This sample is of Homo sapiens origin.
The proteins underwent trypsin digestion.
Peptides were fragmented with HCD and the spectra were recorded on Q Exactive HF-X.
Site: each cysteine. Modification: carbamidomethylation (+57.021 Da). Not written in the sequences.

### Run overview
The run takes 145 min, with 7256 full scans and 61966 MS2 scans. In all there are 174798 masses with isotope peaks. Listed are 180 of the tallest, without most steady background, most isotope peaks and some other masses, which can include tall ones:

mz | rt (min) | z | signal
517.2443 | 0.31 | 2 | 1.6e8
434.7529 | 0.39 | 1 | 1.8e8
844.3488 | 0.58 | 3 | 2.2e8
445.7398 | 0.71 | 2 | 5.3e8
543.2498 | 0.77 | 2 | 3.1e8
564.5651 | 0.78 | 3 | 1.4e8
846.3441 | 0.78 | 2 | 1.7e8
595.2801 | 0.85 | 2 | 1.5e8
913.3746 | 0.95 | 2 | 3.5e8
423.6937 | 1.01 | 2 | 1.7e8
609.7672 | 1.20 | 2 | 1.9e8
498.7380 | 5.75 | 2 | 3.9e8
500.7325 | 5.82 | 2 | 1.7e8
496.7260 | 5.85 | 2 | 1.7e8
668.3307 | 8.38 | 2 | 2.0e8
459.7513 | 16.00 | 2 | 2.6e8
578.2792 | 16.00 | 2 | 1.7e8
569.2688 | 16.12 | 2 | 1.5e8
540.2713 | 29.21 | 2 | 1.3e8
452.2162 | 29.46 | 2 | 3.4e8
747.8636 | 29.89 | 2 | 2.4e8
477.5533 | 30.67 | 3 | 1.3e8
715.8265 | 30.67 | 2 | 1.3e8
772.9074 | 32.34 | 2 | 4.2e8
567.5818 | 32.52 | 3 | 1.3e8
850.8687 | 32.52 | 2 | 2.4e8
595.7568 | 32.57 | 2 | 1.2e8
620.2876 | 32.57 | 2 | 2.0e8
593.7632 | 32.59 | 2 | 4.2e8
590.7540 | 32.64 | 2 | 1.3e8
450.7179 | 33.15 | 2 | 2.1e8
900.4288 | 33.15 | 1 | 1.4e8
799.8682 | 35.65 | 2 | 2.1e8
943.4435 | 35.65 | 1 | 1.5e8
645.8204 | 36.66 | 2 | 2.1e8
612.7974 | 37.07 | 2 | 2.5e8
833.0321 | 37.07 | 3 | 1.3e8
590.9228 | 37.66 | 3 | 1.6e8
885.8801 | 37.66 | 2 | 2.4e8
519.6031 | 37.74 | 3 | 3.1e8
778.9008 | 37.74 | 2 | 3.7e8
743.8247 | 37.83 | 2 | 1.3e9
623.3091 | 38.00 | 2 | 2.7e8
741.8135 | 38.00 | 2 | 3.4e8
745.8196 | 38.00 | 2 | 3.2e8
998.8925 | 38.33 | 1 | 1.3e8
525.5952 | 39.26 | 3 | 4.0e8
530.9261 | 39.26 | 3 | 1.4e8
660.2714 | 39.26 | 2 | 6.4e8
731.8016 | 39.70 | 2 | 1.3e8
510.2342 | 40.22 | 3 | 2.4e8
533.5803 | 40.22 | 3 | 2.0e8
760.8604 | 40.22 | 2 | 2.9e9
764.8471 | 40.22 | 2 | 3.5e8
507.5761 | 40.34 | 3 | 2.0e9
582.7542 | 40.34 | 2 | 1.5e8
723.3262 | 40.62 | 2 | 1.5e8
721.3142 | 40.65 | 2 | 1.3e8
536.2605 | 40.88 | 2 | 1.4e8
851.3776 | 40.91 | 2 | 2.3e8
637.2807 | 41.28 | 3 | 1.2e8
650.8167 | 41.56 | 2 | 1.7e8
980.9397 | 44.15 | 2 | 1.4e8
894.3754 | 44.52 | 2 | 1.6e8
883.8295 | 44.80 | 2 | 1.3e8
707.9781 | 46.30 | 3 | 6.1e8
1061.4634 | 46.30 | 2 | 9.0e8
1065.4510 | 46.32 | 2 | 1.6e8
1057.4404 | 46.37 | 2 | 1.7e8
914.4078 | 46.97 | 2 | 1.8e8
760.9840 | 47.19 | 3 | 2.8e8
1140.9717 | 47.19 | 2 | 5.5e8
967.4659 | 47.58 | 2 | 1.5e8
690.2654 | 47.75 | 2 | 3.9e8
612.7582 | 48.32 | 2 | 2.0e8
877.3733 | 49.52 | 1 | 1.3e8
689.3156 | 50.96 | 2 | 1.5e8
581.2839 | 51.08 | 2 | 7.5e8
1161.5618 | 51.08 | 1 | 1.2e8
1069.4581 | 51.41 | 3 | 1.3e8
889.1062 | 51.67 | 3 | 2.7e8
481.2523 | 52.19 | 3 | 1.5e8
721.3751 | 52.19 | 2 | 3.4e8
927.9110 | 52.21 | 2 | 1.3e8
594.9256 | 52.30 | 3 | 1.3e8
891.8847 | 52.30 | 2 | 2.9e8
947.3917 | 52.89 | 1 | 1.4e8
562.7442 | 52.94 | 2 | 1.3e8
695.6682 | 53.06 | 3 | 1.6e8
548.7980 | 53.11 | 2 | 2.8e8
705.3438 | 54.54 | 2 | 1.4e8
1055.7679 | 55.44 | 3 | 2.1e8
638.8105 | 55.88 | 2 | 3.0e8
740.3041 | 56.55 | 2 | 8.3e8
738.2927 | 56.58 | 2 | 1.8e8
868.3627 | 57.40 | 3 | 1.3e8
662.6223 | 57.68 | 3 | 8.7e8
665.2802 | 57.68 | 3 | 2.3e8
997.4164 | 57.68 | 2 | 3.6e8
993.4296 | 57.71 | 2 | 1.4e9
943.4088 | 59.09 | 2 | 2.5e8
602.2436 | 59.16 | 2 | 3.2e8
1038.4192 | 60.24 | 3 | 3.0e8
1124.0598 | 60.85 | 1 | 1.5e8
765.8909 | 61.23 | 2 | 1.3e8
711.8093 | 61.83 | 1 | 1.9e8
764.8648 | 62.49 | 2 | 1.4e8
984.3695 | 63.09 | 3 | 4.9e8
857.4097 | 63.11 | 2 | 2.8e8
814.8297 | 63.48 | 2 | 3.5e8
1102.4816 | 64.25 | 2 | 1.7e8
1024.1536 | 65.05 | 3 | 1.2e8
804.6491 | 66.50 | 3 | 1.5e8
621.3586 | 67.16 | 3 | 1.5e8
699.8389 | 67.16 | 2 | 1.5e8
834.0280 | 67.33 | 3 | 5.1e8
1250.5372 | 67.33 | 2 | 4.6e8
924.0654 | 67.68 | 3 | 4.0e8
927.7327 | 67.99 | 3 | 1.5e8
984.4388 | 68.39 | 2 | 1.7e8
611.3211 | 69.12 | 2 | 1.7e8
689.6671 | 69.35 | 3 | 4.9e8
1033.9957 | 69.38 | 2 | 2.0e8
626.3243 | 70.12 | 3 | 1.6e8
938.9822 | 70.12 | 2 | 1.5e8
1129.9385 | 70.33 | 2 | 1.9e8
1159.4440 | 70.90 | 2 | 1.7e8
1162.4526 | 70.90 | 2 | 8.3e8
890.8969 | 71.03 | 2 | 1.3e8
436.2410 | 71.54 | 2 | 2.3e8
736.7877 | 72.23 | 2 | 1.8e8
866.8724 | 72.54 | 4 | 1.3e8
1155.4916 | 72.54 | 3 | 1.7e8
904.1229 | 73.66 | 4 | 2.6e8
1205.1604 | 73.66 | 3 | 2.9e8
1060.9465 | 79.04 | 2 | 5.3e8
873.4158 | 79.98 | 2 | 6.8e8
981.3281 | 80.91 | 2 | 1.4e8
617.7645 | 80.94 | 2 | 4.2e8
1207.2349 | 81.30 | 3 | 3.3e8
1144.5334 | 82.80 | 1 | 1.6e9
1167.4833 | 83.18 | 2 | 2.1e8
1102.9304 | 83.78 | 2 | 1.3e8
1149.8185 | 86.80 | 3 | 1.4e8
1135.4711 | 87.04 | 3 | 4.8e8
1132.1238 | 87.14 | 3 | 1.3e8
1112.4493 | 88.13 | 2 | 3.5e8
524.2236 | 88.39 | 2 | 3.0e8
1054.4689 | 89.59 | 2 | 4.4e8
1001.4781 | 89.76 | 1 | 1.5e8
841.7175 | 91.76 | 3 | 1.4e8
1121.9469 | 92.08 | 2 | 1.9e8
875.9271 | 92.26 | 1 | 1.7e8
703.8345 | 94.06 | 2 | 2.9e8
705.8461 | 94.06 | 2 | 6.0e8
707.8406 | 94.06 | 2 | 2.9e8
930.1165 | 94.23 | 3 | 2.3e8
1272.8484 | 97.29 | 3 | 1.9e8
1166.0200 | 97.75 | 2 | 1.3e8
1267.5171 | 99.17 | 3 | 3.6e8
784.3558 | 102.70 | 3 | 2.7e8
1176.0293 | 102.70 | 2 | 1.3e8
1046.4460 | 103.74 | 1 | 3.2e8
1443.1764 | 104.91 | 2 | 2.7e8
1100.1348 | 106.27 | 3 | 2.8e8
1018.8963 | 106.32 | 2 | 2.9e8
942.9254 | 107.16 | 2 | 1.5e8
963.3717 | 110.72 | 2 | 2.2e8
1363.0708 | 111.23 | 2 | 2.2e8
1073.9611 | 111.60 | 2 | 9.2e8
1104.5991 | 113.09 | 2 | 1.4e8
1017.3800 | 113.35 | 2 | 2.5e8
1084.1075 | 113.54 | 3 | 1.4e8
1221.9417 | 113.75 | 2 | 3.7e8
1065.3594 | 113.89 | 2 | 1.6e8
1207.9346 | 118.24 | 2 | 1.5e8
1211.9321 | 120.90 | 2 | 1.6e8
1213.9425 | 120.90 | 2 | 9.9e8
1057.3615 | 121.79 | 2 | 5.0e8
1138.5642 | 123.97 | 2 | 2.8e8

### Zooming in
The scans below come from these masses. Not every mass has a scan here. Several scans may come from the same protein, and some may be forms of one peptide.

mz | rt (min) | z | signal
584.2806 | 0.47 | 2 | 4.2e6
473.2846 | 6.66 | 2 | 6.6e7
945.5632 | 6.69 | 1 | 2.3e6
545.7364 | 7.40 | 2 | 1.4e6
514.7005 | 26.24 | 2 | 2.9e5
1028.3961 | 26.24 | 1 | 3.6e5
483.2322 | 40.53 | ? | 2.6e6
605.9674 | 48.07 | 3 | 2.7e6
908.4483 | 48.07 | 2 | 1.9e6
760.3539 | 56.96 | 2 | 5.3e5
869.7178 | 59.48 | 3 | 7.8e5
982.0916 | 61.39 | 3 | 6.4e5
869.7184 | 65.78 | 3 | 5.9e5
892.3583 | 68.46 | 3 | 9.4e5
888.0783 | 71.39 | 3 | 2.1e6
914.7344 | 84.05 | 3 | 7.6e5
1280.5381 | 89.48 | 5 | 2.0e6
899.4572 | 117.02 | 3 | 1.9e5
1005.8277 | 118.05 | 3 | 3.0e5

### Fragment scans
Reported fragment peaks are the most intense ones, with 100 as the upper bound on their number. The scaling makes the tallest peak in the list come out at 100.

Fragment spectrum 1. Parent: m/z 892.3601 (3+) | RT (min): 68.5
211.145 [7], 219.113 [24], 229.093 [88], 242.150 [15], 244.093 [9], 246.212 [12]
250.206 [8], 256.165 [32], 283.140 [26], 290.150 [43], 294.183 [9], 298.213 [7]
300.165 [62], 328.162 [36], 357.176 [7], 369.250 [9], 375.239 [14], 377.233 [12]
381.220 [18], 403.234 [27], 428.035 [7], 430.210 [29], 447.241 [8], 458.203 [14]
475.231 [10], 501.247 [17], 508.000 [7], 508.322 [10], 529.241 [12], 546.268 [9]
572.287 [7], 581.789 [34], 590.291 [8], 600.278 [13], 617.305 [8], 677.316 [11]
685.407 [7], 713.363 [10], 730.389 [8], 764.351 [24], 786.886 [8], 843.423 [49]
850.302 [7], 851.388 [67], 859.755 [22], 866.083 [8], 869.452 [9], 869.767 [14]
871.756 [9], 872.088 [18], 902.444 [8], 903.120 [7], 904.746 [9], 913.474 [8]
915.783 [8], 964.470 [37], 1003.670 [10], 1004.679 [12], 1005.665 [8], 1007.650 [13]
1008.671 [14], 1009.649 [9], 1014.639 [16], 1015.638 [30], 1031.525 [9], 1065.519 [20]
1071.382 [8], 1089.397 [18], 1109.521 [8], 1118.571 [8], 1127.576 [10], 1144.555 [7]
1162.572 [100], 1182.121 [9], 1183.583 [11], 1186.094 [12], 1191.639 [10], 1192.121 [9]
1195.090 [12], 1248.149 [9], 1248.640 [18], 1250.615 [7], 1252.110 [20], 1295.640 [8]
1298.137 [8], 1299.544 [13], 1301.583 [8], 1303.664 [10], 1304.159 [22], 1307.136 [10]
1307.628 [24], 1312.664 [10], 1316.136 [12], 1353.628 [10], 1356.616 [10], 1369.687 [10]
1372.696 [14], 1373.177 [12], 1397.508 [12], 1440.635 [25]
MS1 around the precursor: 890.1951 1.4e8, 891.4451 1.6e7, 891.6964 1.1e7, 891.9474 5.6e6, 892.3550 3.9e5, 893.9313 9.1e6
Possible identities:
- EQGT(ph)ES(ph)RSST(ph)PLPTISSSAENTR (15%)
- EQGT(ph)ESRSS(ph)T(ph)PLPTISSSAENTR (15%)
- EQGT(ph)ESRS(ph)ST(ph)PLPTISSSAENTR (10%)
- EQGT(ph)ES(ph)RSS(ph)TPLPTISSSAENTR (10%)
Protein: Lamina-associated polypeptide 2, isoforms beta/gamma (TMPO, P42167), if the peptide is right
What each peak is (top candidate): {"y(4)-18": 501.247, "y(5)-18": 572.287, "y(11)^2": 581.789, "y(5)": 590.291, "y(6)": 677.316, "y(7)": 764.351, "b(7)-98": 850.302, "y(8)": 851.388, "y(9)": 964.470, "y(10)": 1065.519, "y(11)-18": 1144.555, "y(11)": 1162.572, "y(13)": 1372.696}

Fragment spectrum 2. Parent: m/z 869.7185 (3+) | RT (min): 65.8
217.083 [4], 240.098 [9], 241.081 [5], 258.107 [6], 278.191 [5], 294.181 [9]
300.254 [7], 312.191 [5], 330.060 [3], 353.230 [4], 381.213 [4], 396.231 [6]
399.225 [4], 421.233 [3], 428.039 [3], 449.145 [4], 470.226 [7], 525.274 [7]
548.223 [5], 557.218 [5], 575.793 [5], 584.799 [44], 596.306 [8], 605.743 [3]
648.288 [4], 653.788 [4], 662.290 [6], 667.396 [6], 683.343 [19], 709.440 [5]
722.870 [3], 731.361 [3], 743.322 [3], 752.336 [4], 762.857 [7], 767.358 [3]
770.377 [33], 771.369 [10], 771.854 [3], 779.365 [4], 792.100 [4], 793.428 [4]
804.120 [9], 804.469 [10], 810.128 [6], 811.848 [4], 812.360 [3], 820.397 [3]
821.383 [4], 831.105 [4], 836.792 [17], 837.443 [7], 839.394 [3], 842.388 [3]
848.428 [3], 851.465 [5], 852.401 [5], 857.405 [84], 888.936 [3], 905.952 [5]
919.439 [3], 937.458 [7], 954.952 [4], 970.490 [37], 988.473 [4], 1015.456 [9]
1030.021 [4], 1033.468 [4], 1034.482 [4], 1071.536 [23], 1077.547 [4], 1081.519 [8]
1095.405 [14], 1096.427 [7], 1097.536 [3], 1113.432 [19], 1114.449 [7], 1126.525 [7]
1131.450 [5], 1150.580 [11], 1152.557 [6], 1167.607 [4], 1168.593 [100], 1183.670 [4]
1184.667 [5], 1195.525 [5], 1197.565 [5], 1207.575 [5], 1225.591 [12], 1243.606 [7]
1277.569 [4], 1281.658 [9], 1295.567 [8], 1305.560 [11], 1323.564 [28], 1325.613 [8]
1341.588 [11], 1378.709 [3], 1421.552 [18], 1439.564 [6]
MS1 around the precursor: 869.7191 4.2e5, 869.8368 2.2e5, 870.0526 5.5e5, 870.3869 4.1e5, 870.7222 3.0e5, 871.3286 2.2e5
Possible identities:
- EQGT(ph)ESR(+6)SST(ph)PLPTISSSAENTR(+6) (25%)
- EQGTES(ph)R(+6)SST(ph)PLPTISSSAENTR(+6) (15%)
- EQGT(ph)ESR(+6)SS(ph)TPLPTISSSAENTR(+6) (15%)
- EQGTESR(+6)SS(ph)T(ph)PLPTISSSAENTR(+6) (10%)
Protein: Lamina-associated polypeptide 2, isoforms beta/gamma (TMPO, P42167), if the peptide is right
What each peak is (top candidate): {"internal-ES": 217.083, "b(2)-18": 240.098, "b(2)-17": 241.081, "b(2)": 258.107, "internal-LPT-18": 294.181, "internal-LPT": 312.191, "y(3)": 396.231, "internal-PTIS": 399.225, "y(4)": 525.274, "y(11)-18^2": 575.793, "y(11)^2": 584.799, "y(5)": 596.306, "y(6)": 683.343, "y(7)": 770.377, "y(14)-18^2": 771.369, "y(14)-17^2": 771.854, "y(8)-18": 839.394, "y(8)": 857.405, "y(9)": 970.490, "y(10)": 1071.536, "y(21)-98^2": 1126.525, "b(10)-98": 1131.450, "y(11)-18": 1150.580, "y(11)": 1168.593, "y(12)": 1281.658, "b(12)-98": 1341.588, "y(13)": 1378.709, "b(12)-18": 1421.552, "b(12)": 1439.564}

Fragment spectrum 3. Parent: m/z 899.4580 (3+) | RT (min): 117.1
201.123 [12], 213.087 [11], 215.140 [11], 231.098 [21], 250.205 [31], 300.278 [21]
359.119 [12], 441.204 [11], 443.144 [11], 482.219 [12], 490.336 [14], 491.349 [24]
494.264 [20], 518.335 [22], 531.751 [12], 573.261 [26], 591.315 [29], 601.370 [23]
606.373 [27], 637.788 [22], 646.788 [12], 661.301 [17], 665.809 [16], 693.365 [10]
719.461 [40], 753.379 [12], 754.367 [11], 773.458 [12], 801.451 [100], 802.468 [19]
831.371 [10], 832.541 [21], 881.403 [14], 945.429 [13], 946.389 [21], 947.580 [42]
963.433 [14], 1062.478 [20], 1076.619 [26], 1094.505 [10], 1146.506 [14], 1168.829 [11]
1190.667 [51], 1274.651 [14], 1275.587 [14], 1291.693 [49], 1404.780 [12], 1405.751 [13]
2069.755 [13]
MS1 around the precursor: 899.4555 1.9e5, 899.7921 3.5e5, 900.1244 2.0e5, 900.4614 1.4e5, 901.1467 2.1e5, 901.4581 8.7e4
Possible identities:
- QEDK(+4)DDLDVTELTNEDLLDQLVK(+4) (99%)
Protein: Lamina-associated polypeptide 2, isoforms beta/gamma (TMPO, P42167)
What each peak is: {"internal-VT": 201.123, "internal-TE-18": 213.087, "internal-LT": 215.140, "internal-TE": 231.098, "y(2)": 250.205, "internal-NED": 359.119, "b(8)^2": 482.219, "y(4)": 491.349, "b(9)^2": 531.751, "b(10)-18^2": 573.261, "y(5)": 606.373, "b(11)-18^2": 637.788, "b(11)^2": 646.788, "y(6)": 719.461, "b(7)-17": 831.371, "y(7)": 832.541, "b(8)-17": 946.389, "y(8)": 947.580, "b(8)": 963.433, "b(9)": 1062.478, "y(9)": 1076.619, "b(19)-18^2": 1094.505, "b(10)-17": 1146.506, "y(10)": 1190.667, "y(11)": 1291.693, "y(12)": 1404.780}

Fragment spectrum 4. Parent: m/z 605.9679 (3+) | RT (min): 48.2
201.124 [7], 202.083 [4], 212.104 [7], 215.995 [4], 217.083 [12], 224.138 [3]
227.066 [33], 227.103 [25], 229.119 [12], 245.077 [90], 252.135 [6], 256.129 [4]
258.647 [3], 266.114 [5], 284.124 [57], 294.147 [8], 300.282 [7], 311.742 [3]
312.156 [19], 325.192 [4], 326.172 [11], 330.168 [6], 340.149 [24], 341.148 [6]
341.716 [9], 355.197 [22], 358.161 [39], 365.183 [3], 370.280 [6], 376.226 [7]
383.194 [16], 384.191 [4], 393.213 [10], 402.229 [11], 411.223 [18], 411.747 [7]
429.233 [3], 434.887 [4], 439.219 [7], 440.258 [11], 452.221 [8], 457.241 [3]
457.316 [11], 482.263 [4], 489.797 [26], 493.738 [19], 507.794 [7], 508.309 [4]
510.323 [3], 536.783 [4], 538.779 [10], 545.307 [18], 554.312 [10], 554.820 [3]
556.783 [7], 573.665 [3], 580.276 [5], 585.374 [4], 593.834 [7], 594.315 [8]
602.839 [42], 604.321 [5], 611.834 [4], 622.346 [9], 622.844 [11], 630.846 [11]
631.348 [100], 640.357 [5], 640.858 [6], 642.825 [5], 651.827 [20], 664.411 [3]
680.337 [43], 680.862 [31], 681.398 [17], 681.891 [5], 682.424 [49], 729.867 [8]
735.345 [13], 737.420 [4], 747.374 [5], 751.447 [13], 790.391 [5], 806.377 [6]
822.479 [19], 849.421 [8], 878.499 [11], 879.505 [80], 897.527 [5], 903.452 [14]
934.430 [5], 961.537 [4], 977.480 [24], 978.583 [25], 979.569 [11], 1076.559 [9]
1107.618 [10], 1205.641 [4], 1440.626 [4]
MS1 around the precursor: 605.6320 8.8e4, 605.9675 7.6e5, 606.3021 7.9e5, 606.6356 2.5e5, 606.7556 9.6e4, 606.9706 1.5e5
Possible identities:
- EDLVGPEVGAS(ph)PQSGR(+6)K(+4) (99%)
Protein: Ras-specific guanine nucleotide-releasing factor RalGPS2 (RALGPS2, Q86X27)
What each peak is: {"internal-DL-28": 201.124, "a(2)": 217.083, "b(2)-18": 227.066, "internal-PE": 227.103, "internal-DL": 229.119, "b(2)": 245.077, "internal-GPE-18": 266.114, "internal-GPE": 284.124, "internal-PEV": 326.172, "a(3)": 330.168, "b(3)-18": 340.149, "y(6)^2": 341.716, "b(3)": 358.161, "y(3)": 370.280, "y(7)-98^2": 376.226, "internal-VGPE": 383.194, "y(8)-98^2": 411.747, "b(4)-18": 439.219, "y(9)-98^2": 440.258, "y(8)-17^2": 452.221, "y(4)": 457.316, "y(10)^2": 538.779, "y(11)-98^2": 554.312, "y(5)": 585.374, "y(12)-98^2": 602.839, "y(13)-98^2": 631.348, "y(12)-18^2": 642.825, "y(12)^2": 651.827, "y(6)-18": 664.411, "y(13)^2": 680.337, "y(6)": 682.424, "y(14)^2": 729.867, "y(15)-98^2": 737.420, "y(7)-98": 751.447, "y(8)-98": 822.479, "y(7)": 849.421, "y(9)-98": 879.505, "y(9)": 977.480, "y(10)-98": 978.583, "y(10)": 1076.559, "y(11)-98": 1107.618}

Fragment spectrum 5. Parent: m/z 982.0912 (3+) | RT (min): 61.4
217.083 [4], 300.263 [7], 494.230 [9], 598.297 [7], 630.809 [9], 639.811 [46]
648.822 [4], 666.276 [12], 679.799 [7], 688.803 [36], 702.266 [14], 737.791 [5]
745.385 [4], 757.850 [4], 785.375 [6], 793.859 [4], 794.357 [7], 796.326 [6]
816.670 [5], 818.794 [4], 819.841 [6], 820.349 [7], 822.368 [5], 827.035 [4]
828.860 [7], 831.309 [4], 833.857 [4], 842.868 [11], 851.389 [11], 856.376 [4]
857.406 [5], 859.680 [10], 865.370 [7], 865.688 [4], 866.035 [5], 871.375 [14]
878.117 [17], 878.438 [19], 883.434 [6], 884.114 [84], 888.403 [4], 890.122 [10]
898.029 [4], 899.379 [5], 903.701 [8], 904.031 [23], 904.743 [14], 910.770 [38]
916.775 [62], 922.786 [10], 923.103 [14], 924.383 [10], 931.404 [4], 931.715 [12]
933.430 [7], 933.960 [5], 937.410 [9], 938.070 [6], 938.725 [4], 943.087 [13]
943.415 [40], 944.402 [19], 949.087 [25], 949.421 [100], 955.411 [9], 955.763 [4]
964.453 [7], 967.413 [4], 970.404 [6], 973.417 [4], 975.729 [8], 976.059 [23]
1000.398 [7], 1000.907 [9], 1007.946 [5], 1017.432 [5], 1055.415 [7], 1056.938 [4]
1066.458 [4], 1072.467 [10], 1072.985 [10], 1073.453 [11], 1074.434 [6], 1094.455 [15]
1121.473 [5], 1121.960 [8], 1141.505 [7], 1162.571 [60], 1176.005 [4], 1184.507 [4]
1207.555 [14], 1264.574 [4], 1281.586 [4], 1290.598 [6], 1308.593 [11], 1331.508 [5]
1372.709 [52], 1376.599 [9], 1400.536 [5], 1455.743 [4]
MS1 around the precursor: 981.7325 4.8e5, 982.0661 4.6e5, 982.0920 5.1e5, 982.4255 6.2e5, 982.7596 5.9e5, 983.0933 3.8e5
Possible identities:
- LREQGTES(ph)RS(ph)ST(ph)PLPTISSSAENTR (10%)
- LREQGTES(ph)RSS(ph)T(ph)PLPTISSSAENTR (10%)
- LREQGTESRS(ph)S(ph)T(ph)PLPTISSSAENTR (5%)
- LREQGT(ph)ESRS(ph)ST(ph)PLPTISSSAENTR (5%)
Protein: Lamina-associated polypeptide 2, isoforms beta/gamma (TMPO, P42167), if the peptide is right
What each peak is (top candidate): {"b(12)-98^2": 737.791, "b(14)-98^2": 842.868, "y(8)": 851.389, "b(8)-98": 883.434, "y(17)-98^2": 933.430, "parent-98^3": 949.421, "y(9)": 964.453, "y(17)-18^2": 973.417, "y(18)-18^2": 1056.938, "y(11)": 1162.571, "y(13)": 1372.709, "y(14)-98": 1455.743}

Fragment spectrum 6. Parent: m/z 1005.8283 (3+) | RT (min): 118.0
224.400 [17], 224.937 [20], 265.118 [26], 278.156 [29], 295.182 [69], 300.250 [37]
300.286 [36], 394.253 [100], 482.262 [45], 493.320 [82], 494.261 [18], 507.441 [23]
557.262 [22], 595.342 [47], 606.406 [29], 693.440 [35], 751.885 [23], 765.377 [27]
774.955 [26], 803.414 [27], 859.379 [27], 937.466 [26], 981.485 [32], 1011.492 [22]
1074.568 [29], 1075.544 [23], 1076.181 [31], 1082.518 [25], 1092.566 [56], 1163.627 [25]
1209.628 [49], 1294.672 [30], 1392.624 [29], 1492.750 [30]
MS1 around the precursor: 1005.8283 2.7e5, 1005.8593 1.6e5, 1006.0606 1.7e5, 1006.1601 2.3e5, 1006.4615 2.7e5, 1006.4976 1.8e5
Possible identities:
- IDGPVISESTPIAETIMASS(ph)NESLVVNR(+6) (60%)
- IDGPVISESTPIAETIMAS(ph)SNESLVVNR(+6) (30%)
Protein: Lamina-associated polypeptide 2, isoforms beta/gamma (TMPO, P42167)
What each peak is (top candidate): {"y(2)-17": 278.156, "y(2)": 295.182, "y(3)": 394.253, "b(5)": 482.262, "y(4)": 493.320, "b(6)": 595.342, "y(5)": 606.406, "y(6)": 693.440, "b(10)-18": 981.485, "y(10)-98": 1092.566, "y(11)-98": 1163.627, "b(12)": 1209.628, "y(12)-98": 1294.672, "y(12)": 1392.624, "b(15)-18": 1492.750}

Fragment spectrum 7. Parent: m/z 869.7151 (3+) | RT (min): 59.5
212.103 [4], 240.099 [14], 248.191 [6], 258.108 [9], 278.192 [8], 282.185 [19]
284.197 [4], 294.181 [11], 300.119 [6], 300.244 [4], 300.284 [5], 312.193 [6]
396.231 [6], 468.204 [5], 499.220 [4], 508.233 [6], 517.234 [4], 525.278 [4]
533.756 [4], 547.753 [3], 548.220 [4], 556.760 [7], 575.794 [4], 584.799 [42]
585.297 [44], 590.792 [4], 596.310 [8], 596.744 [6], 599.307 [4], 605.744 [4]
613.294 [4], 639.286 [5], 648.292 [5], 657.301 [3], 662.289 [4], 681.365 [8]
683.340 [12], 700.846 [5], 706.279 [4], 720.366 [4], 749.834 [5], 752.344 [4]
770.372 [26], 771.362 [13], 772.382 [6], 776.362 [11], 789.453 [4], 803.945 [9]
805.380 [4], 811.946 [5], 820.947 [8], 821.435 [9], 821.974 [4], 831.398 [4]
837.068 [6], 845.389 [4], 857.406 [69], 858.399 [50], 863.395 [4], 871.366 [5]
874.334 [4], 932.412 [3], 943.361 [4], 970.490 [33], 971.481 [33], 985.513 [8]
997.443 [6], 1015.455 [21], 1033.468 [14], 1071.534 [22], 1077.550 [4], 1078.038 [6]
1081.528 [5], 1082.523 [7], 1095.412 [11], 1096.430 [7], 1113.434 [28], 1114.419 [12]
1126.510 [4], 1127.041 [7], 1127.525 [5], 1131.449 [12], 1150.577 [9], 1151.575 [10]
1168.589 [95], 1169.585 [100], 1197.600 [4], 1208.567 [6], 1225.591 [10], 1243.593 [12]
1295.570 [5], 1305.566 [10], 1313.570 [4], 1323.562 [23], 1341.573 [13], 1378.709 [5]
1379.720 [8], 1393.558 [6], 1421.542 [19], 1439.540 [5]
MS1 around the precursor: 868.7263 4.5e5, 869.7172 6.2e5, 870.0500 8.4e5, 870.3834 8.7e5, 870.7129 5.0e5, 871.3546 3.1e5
Possible identities:
- EQGT(ph)ESR(+6)SST(ph)PLPTISSSAENTR(+6) (30%)
- EQGTES(ph)R(+6)SST(ph)PLPTISSSAENTR(+6) (15%)
- EQGT(ph)ESR(+6)SS(ph)TPLPTISSSAENTR(+6) (15%)
- EQGTES(ph)R(+6)SS(ph)TPLPTISSSAENTR(+6) (10%)
Protein: Lamina-associated polypeptide 2, isoforms beta/gamma (TMPO, P42167), if the peptide is right
What each peak is (top candidate): {"b(2)-18": 240.099, "b(2)": 258.108, "y(2)": 282.185, "internal-LPT-18": 294.181, "internal-LPT": 312.193, "y(3)": 396.231, "y(4)": 525.278, "y(11)-18^2": 575.794, "y(11)^2": 584.799, "y(11)^2 iso1": 585.297, "y(5)": 596.310, "y(6)": 683.340, "y(7)": 770.372, "y(14)-18^2": 771.362, "b(7)-98": 776.362, "parent-98^3": 837.068, "y(8)": 857.406, "y(16)-18^2": 858.399, "b(8)-98": 863.395, "b(7)": 874.334, "b(8)-18": 943.361, "y(9)": 970.490, "y(10)": 1071.534, "b(10)-98": 1131.449, "y(11)-18": 1150.577, "y(11)-17": 1151.575, "y(11)": 1168.589, "y(11) iso1": 1169.585, "b(12)-98": 1341.573, "y(13)": 1378.709, "y(13) iso1": 1379.720, "b(12)-18": 1421.542, "b(12)": 1439.540}

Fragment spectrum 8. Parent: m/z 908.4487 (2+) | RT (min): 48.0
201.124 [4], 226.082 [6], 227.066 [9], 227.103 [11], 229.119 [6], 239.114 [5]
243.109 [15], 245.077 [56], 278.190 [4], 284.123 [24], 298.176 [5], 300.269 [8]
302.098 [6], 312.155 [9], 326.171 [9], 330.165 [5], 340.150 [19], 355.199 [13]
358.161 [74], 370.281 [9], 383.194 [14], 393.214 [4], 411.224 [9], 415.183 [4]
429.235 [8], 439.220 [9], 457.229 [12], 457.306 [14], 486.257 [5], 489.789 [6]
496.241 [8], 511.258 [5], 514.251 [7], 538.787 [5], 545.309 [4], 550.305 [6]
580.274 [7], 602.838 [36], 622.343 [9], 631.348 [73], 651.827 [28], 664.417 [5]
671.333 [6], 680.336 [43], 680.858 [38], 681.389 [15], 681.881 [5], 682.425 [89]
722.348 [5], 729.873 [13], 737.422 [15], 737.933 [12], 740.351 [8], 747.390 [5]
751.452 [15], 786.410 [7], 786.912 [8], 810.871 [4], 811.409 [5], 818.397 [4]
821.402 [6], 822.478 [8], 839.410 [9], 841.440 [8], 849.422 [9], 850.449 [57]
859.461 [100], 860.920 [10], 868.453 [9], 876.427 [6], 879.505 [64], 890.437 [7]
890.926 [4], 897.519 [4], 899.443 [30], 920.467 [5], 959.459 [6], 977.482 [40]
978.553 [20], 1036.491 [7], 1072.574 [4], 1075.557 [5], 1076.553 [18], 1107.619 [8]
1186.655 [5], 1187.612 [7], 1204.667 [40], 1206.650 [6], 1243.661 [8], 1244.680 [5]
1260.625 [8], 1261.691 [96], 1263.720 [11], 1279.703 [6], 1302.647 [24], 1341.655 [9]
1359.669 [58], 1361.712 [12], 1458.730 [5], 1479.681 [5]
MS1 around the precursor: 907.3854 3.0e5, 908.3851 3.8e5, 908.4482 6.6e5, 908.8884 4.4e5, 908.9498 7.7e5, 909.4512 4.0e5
The same neutral mass as scan 4, in a different charge state and at about the same time. Shared peaks include scan 4's y(3), y(6), y(7), y(9), y(10), y(12)^2, y(13)^2 and y(14)^2.
Possible identities:
- EDLVGPEVGAS(ph)PQSGR(+6)K(+4) (99%)
Protein: Ras-specific guanine nucleotide-releasing factor RalGPS2 (RALGPS2, Q86X27)
What each peak is: {"internal-DL-28": 201.124, "b(2)-18": 227.066, "internal-PE": 227.103, "internal-DL": 229.119, "b(2)": 245.077, "internal-GPE": 284.123, "internal-PEV": 326.171, "a(3)": 330.165, "b(3)-18": 340.150, "b(3)": 358.161, "y(3)": 370.281, "internal-VGPE": 383.194, "a(4)": 429.235, "b(4)-18": 439.220, "b(4)": 457.229, "a(5)": 486.257, "y(10)-98^2": 489.789, "b(5)-18": 496.241, "b(5)": 514.251, "y(12)-98^2": 602.838, "y(13)-98^2": 631.348, "y(12)^2": 651.827, "y(6)-18": 664.417, "y(13)-18^2": 671.333, "y(13)^2": 680.336, "y(6)": 682.425, "y(14)^2": 729.873, "y(15)-98^2": 737.422, "b(7)": 740.351, "y(7)-98": 751.452, "y(15)^2": 786.410, "y(15)^2 iso1": 786.912, "b(8)-18": 821.402, "y(8)-98": 822.478, "b(8)": 839.410, "y(7)": 849.422, "parent-98^2": 859.461, "y(9)-98": 879.505, "parent-18^2": 899.443, "y(8)": 920.467, "y(9)": 977.482, "b(11)-98": 1036.491, "y(10)": 1076.553, "y(11)-98": 1107.619, "y(12)-98": 1204.667, "y(13)-98": 1261.691, "y(12)": 1302.647, "y(13)-18": 1341.655, "y(13)": 1359.669, "y(14)": 1458.730}

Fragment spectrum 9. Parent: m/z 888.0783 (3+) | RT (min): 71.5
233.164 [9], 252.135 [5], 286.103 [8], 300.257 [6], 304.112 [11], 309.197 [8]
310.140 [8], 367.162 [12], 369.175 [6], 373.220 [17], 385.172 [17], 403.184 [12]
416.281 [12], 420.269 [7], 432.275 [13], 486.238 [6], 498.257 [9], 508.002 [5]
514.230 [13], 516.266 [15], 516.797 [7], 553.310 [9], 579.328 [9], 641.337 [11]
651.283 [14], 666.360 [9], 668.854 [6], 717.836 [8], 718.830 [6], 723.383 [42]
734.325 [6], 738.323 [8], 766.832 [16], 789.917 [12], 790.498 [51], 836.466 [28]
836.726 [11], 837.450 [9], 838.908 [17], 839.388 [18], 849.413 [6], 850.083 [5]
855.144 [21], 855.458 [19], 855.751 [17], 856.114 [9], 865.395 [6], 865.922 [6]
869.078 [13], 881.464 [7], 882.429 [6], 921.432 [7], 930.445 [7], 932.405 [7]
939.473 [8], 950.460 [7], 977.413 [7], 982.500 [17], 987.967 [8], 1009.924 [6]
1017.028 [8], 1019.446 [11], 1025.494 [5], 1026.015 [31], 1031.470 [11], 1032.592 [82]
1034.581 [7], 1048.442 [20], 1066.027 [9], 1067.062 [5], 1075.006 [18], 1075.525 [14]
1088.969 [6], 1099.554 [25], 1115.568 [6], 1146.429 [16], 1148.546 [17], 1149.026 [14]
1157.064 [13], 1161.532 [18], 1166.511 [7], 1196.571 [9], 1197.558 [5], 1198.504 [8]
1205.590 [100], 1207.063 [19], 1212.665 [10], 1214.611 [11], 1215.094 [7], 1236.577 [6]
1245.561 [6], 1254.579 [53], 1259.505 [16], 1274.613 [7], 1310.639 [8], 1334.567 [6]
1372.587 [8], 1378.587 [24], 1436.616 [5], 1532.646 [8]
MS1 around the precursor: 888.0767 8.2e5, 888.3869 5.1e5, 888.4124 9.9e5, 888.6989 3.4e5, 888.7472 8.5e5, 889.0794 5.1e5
Possible identities:
- GPPDFSSDEER(+6)EPT(ph)PVLGSGAAAAGR(+6) (99%)
Protein: Lamina-associated polypeptide 2, isoforms beta/gamma (TMPO, P42167)
What each peak is: {"b(3)": 252.135, "y(3)": 309.197, "internal-PPD": 310.140, "b(4)": 367.162, "b(5)": 514.230, "y(12)^2": 516.797, "y(7)": 579.328, "y(8)": 666.360, "y(9)": 723.383, "b(14)-98^2": 766.832, "y(10)": 836.466, "y(17)^2": 865.922, "y(18)-98^2": 881.464, "b(17)-98^2": 921.432, "y(18)^2": 930.445, "y(20)-98^2": 982.500, "y(19)^2": 987.967, "y(21)-98^2": 1026.015, "y(20)^2": 1031.470, "y(12)": 1032.592, "y(21)^2": 1075.006, "y(22)-98^2": 1099.554, "y(22)^2": 1148.546, "y(23)-98^2": 1157.064, "y(13)-17": 1196.571, "y(23)-17^2": 1197.558, "y(24)-98^2": 1205.590, "y(14)-98": 1212.665, "y(24)-18^2": 1245.561, "y(24)^2": 1254.579, "y(14)": 1310.639, "b(12)-18": 1334.567, "b(14)-98": 1532.646}

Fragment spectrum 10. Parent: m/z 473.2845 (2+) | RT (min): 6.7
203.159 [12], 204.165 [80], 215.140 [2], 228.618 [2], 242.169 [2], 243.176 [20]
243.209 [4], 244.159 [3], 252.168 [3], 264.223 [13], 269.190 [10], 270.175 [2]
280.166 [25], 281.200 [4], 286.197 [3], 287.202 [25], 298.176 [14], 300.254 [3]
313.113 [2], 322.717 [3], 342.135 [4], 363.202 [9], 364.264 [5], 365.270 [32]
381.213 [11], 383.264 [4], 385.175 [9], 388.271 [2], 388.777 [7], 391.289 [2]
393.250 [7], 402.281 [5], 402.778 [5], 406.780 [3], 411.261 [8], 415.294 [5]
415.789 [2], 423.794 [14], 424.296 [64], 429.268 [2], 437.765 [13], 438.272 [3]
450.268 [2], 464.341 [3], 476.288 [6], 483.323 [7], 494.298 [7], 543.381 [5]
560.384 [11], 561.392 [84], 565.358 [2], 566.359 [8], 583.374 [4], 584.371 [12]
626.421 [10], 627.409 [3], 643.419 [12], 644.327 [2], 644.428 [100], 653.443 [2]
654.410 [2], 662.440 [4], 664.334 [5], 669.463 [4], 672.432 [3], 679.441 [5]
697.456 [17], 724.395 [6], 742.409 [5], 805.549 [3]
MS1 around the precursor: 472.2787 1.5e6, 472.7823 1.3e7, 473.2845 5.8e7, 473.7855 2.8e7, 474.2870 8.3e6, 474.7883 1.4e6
Possible identities:
- AK(+4)T(ph)PVTLK(+4) (99%)
Protein: Lamina-associated polypeptide 2, isoforms beta/gamma (TMPO, P42167)
What each peak is: {"b(2)": 204.165, "internal-TL": 215.140, "b(5)-98^2": 242.169, "y(2)": 264.223, "internal-PVT-18": 280.166, "y(5)^2": 281.200, "b(3)-98": 287.202, "internal-PVT": 298.176, "y(6)-98^2": 322.717, "y(3)": 365.270, "b(3)": 385.175, "y(7)-98^2": 388.777, "internal-PVTL": 411.261, "parent-98^2": 424.296, "y(7)^2": 437.765, "y(4)": 464.341, "b(5)-98": 483.323, "y(5)-18": 543.381, "y(5)": 561.392, "b(6)-98": 584.371, "y(6)-98": 644.428, "b(6)-18": 664.334, "b(7)-98": 697.456, "y(6)-18": 724.395, "y(6)": 742.409}

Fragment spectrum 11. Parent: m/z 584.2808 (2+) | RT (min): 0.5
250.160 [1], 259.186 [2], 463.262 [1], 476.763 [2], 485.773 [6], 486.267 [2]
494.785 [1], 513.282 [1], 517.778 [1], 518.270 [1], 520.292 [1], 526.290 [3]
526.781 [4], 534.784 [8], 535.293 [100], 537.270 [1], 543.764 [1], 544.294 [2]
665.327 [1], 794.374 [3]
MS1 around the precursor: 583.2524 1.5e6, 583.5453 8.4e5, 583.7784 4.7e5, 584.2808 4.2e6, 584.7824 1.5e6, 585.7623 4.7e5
Possible identities:
- LR(+6)EQGTES(ph)R(+6) (85%)
- LR(+6)EQGT(ph)ESR(+6) (10%)
Protein: Lamina-associated polypeptide 2, isoforms beta/gamma (TMPO, P42167)
What each peak is (top candidate): {"y(2)-98": 250.160, "b(2)-17": 259.186, "parent-98^2": 535.293, "y(5)-98": 537.270, "y(6)-98": 665.327, "y(7)-98": 794.374}

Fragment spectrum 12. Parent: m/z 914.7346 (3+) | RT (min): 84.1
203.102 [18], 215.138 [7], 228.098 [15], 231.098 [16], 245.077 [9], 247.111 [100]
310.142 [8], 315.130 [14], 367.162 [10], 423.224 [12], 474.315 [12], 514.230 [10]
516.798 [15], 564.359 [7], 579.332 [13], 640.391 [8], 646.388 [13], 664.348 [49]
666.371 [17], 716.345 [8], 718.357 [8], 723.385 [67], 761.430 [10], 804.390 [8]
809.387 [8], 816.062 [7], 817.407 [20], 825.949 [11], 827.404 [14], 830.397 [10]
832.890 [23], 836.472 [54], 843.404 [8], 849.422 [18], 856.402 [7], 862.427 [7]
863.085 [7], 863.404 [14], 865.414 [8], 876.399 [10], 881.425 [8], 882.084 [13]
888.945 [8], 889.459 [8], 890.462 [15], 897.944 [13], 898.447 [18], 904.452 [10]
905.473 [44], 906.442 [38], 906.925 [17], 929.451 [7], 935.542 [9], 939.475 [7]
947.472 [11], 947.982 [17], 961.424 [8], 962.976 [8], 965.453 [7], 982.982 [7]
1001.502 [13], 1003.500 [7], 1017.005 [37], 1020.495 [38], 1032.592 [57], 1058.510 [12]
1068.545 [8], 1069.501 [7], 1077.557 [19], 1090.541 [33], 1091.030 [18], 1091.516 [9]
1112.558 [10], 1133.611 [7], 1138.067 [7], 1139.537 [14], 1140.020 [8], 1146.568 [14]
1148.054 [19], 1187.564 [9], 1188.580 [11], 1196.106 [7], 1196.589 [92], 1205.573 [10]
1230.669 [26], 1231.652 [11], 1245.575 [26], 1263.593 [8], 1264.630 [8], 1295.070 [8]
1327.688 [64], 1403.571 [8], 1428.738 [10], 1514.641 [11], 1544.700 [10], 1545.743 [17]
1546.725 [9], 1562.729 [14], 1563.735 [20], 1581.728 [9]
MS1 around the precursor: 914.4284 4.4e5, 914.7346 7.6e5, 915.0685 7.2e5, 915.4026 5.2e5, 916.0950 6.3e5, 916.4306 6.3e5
Against scan 9, this peptide measures about 79.97 Da heavier. The peaks in common include that scan's b(4), b(5), y(7), y(8), y(9), y(10), y(12) and y(12)^2.
Possible identities:
- GPPDFS(ph)S(ph)DEER(+6)EPTPVLGSGAAAAGR(+6) (99%)
Protein: Lamina-associated polypeptide 2, isoforms beta/gamma (TMPO, P42167)
What each peak is: {"internal-PPD": 310.142, "b(4)": 367.162, "b(5)": 514.230, "y(12)^2": 516.798, "y(7)": 579.332, "y(8)": 666.371, "y(9)": 723.385, "y(16)^2": 761.430, "y(17)^2": 825.949, "y(10)": 836.472, "parent-98^3": 882.084, "y(18)^2": 890.462, "y(11)": 935.542, "y(19)-17^2": 939.475, "y(19)^2": 947.982, "b(17)-98^2": 961.424, "y(12)": 1032.592, "y(22)-98^2": 1139.537, "y(24)-98^2": 1245.575}

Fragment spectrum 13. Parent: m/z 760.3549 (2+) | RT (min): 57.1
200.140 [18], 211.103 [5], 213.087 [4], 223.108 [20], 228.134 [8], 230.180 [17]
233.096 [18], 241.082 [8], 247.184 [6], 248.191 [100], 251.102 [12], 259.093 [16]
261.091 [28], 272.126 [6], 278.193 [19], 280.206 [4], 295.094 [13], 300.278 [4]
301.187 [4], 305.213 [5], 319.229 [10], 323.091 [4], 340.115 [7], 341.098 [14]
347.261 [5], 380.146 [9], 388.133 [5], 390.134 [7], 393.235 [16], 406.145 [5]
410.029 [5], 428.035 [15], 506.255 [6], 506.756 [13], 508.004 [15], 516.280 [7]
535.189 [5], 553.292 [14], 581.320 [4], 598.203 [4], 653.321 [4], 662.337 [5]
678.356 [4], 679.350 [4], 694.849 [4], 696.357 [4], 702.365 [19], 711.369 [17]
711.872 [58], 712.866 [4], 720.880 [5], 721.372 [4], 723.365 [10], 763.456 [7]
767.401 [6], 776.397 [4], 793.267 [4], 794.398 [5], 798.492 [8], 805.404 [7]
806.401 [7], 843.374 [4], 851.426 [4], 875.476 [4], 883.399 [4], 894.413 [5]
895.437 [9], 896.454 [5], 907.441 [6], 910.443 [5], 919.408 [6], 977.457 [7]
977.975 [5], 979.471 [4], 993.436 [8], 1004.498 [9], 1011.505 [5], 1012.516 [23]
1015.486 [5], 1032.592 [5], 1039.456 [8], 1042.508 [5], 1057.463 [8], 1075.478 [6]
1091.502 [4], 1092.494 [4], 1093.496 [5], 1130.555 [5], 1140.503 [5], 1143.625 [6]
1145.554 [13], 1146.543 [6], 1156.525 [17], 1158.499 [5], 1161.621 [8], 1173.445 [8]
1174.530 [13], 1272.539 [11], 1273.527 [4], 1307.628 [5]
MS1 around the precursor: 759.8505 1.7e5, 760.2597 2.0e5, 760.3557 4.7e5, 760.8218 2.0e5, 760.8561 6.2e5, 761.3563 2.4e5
Possible identities: none found

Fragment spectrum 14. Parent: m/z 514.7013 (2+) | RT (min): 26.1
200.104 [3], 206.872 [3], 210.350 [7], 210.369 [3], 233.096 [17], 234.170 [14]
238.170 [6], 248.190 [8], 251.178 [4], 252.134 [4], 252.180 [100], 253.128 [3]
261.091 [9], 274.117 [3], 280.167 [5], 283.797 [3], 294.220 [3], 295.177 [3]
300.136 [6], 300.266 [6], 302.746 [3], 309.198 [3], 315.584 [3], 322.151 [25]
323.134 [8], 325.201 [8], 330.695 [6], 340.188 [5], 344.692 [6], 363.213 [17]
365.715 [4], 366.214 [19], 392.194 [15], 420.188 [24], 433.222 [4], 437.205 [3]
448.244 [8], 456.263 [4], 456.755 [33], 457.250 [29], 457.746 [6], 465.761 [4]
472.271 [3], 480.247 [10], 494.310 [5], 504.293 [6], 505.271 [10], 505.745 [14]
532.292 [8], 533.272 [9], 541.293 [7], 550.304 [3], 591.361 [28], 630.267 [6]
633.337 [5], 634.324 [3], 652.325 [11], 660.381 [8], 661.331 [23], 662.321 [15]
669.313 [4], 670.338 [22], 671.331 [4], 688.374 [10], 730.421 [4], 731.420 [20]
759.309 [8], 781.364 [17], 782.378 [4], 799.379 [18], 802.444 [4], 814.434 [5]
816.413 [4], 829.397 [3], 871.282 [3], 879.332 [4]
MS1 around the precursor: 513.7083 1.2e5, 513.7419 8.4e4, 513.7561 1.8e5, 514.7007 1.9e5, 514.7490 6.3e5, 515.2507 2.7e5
Possible identities:
- MEES(ph)FSSK(+4) (90%)
Protein: Lamina-associated polypeptide 2, isoforms beta/gamma (TMPO, P42167)
What each peak is: {"a(2)": 233.096, "y(2)": 238.170, "b(2)": 261.091, "y(3)": 325.201, "y(4)": 472.271, "y(5)-98": 541.293, "y(6)-98": 670.338, "y(7)-98": 799.379, "y(7)-18": 879.332}

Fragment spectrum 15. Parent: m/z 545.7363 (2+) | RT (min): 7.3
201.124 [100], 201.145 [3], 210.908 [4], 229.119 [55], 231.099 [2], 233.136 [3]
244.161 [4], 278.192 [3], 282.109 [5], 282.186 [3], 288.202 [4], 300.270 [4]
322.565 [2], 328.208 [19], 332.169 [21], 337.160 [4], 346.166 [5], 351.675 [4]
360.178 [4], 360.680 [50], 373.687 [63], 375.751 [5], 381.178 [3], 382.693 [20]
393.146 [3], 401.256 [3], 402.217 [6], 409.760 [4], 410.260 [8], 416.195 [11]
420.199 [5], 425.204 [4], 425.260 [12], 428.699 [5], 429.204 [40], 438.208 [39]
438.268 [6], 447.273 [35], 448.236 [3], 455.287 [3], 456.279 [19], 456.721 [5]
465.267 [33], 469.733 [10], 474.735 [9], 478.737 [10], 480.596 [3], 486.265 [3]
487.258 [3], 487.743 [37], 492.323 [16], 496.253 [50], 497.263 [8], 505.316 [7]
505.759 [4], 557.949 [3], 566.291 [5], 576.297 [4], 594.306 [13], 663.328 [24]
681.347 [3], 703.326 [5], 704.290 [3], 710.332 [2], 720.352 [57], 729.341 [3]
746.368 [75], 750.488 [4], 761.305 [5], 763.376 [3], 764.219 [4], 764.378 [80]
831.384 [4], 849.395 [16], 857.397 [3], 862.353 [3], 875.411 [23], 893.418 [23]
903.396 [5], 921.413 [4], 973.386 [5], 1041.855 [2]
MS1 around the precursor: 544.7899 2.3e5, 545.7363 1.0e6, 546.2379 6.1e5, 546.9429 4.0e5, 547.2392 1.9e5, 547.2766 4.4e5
Possible identities:
- VETS(ph)EHFR(+6) (99%)
Protein: Lamina-associated polypeptide 2, isoforms beta/gamma (TMPO, P42167)
What each peak is: {"a(2)": 201.124, "b(2)": 229.119, "y(2)": 328.208, "y(5)-98^2": 332.169, "y(6)-98^2": 382.693, "y(3)-17": 448.236, "y(3)": 465.267, "y(4)-18": 576.297, "y(4)": 594.306, "y(5)-98": 663.328, "y(5)": 761.305, "y(6)-98": 764.378, "y(6)": 862.353, "y(7)-98": 893.418, "y(7)-18": 973.386}

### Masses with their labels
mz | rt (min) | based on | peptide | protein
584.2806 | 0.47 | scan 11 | LR(+6)EQGTES(ph)R(+6) (site uncertain) | TMPO
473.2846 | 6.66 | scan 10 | AK(+4)T(ph)PVTLK(+4) | TMPO
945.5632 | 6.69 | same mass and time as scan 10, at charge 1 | AK(+4)T(ph)PVTLK(+4) | TMPO
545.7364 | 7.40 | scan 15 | VETS(ph)EHFR(+6) | TMPO
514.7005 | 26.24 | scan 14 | MEES(ph)FSSK(+4) | TMPO
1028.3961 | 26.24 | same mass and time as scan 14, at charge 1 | MEES(ph)FSSK(+4) | TMPO
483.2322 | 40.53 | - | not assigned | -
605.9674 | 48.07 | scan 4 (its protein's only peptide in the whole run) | EDLVGPEVGAS(ph)PQSGR(+6)K(+4) | RALGPS2 (rests on one peptide)
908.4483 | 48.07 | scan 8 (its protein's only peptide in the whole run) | EDLVGPEVGAS(ph)PQSGR(+6)K(+4) | RALGPS2 (rests on one peptide)
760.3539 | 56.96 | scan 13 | not assigned | -
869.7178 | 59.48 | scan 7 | EQGT(ph)ESR(+6)SST(ph)PLPTISSSAENTR(+6) (only a guess) | TMPO, if the peptide is right
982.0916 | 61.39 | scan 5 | LREQGTES(ph)RS(ph)ST(ph)PLPTISSSAENTR (only a guess) | TMPO, if the peptide is right
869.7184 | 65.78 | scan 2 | EQGT(ph)ESR(+6)SST(ph)PLPTISSSAENTR(+6) (only a guess) | TMPO, if the peptide is right
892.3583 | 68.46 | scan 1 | EQGT(ph)ES(ph)RSST(ph)PLPTISSSAENTR (only a guess) | TMPO, if the peptide is right
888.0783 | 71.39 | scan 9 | GPPDFSSDEER(+6)EPT(ph)PVLGSGAAAAGR(+6) | TMPO
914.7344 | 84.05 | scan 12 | GPPDFS(ph)S(ph)DEER(+6)EPTPVLGSGAAAAGR(+6) | TMPO
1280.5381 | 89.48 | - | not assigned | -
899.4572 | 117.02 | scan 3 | QEDK(+4)DDLDVTELTNEDLLDQLVK(+4) | TMPO
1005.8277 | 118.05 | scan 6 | IDGPVISESTPIAETIMASS(ph)NESLVVNR(+6) (site uncertain) | TMPO

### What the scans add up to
- Scans 3, 6, 9, 10, 11, 12, 14 and 15: 7 peptides of Lamina-associated polypeptide 2, isoforms beta/gamma (TMPO, P42167). These scans cover residues 61-86, 104-126, 149-157, 206-213, 262-297 and 382-389 of its 454 residues. Scans 1, 2, 5 and 7 may belong here too.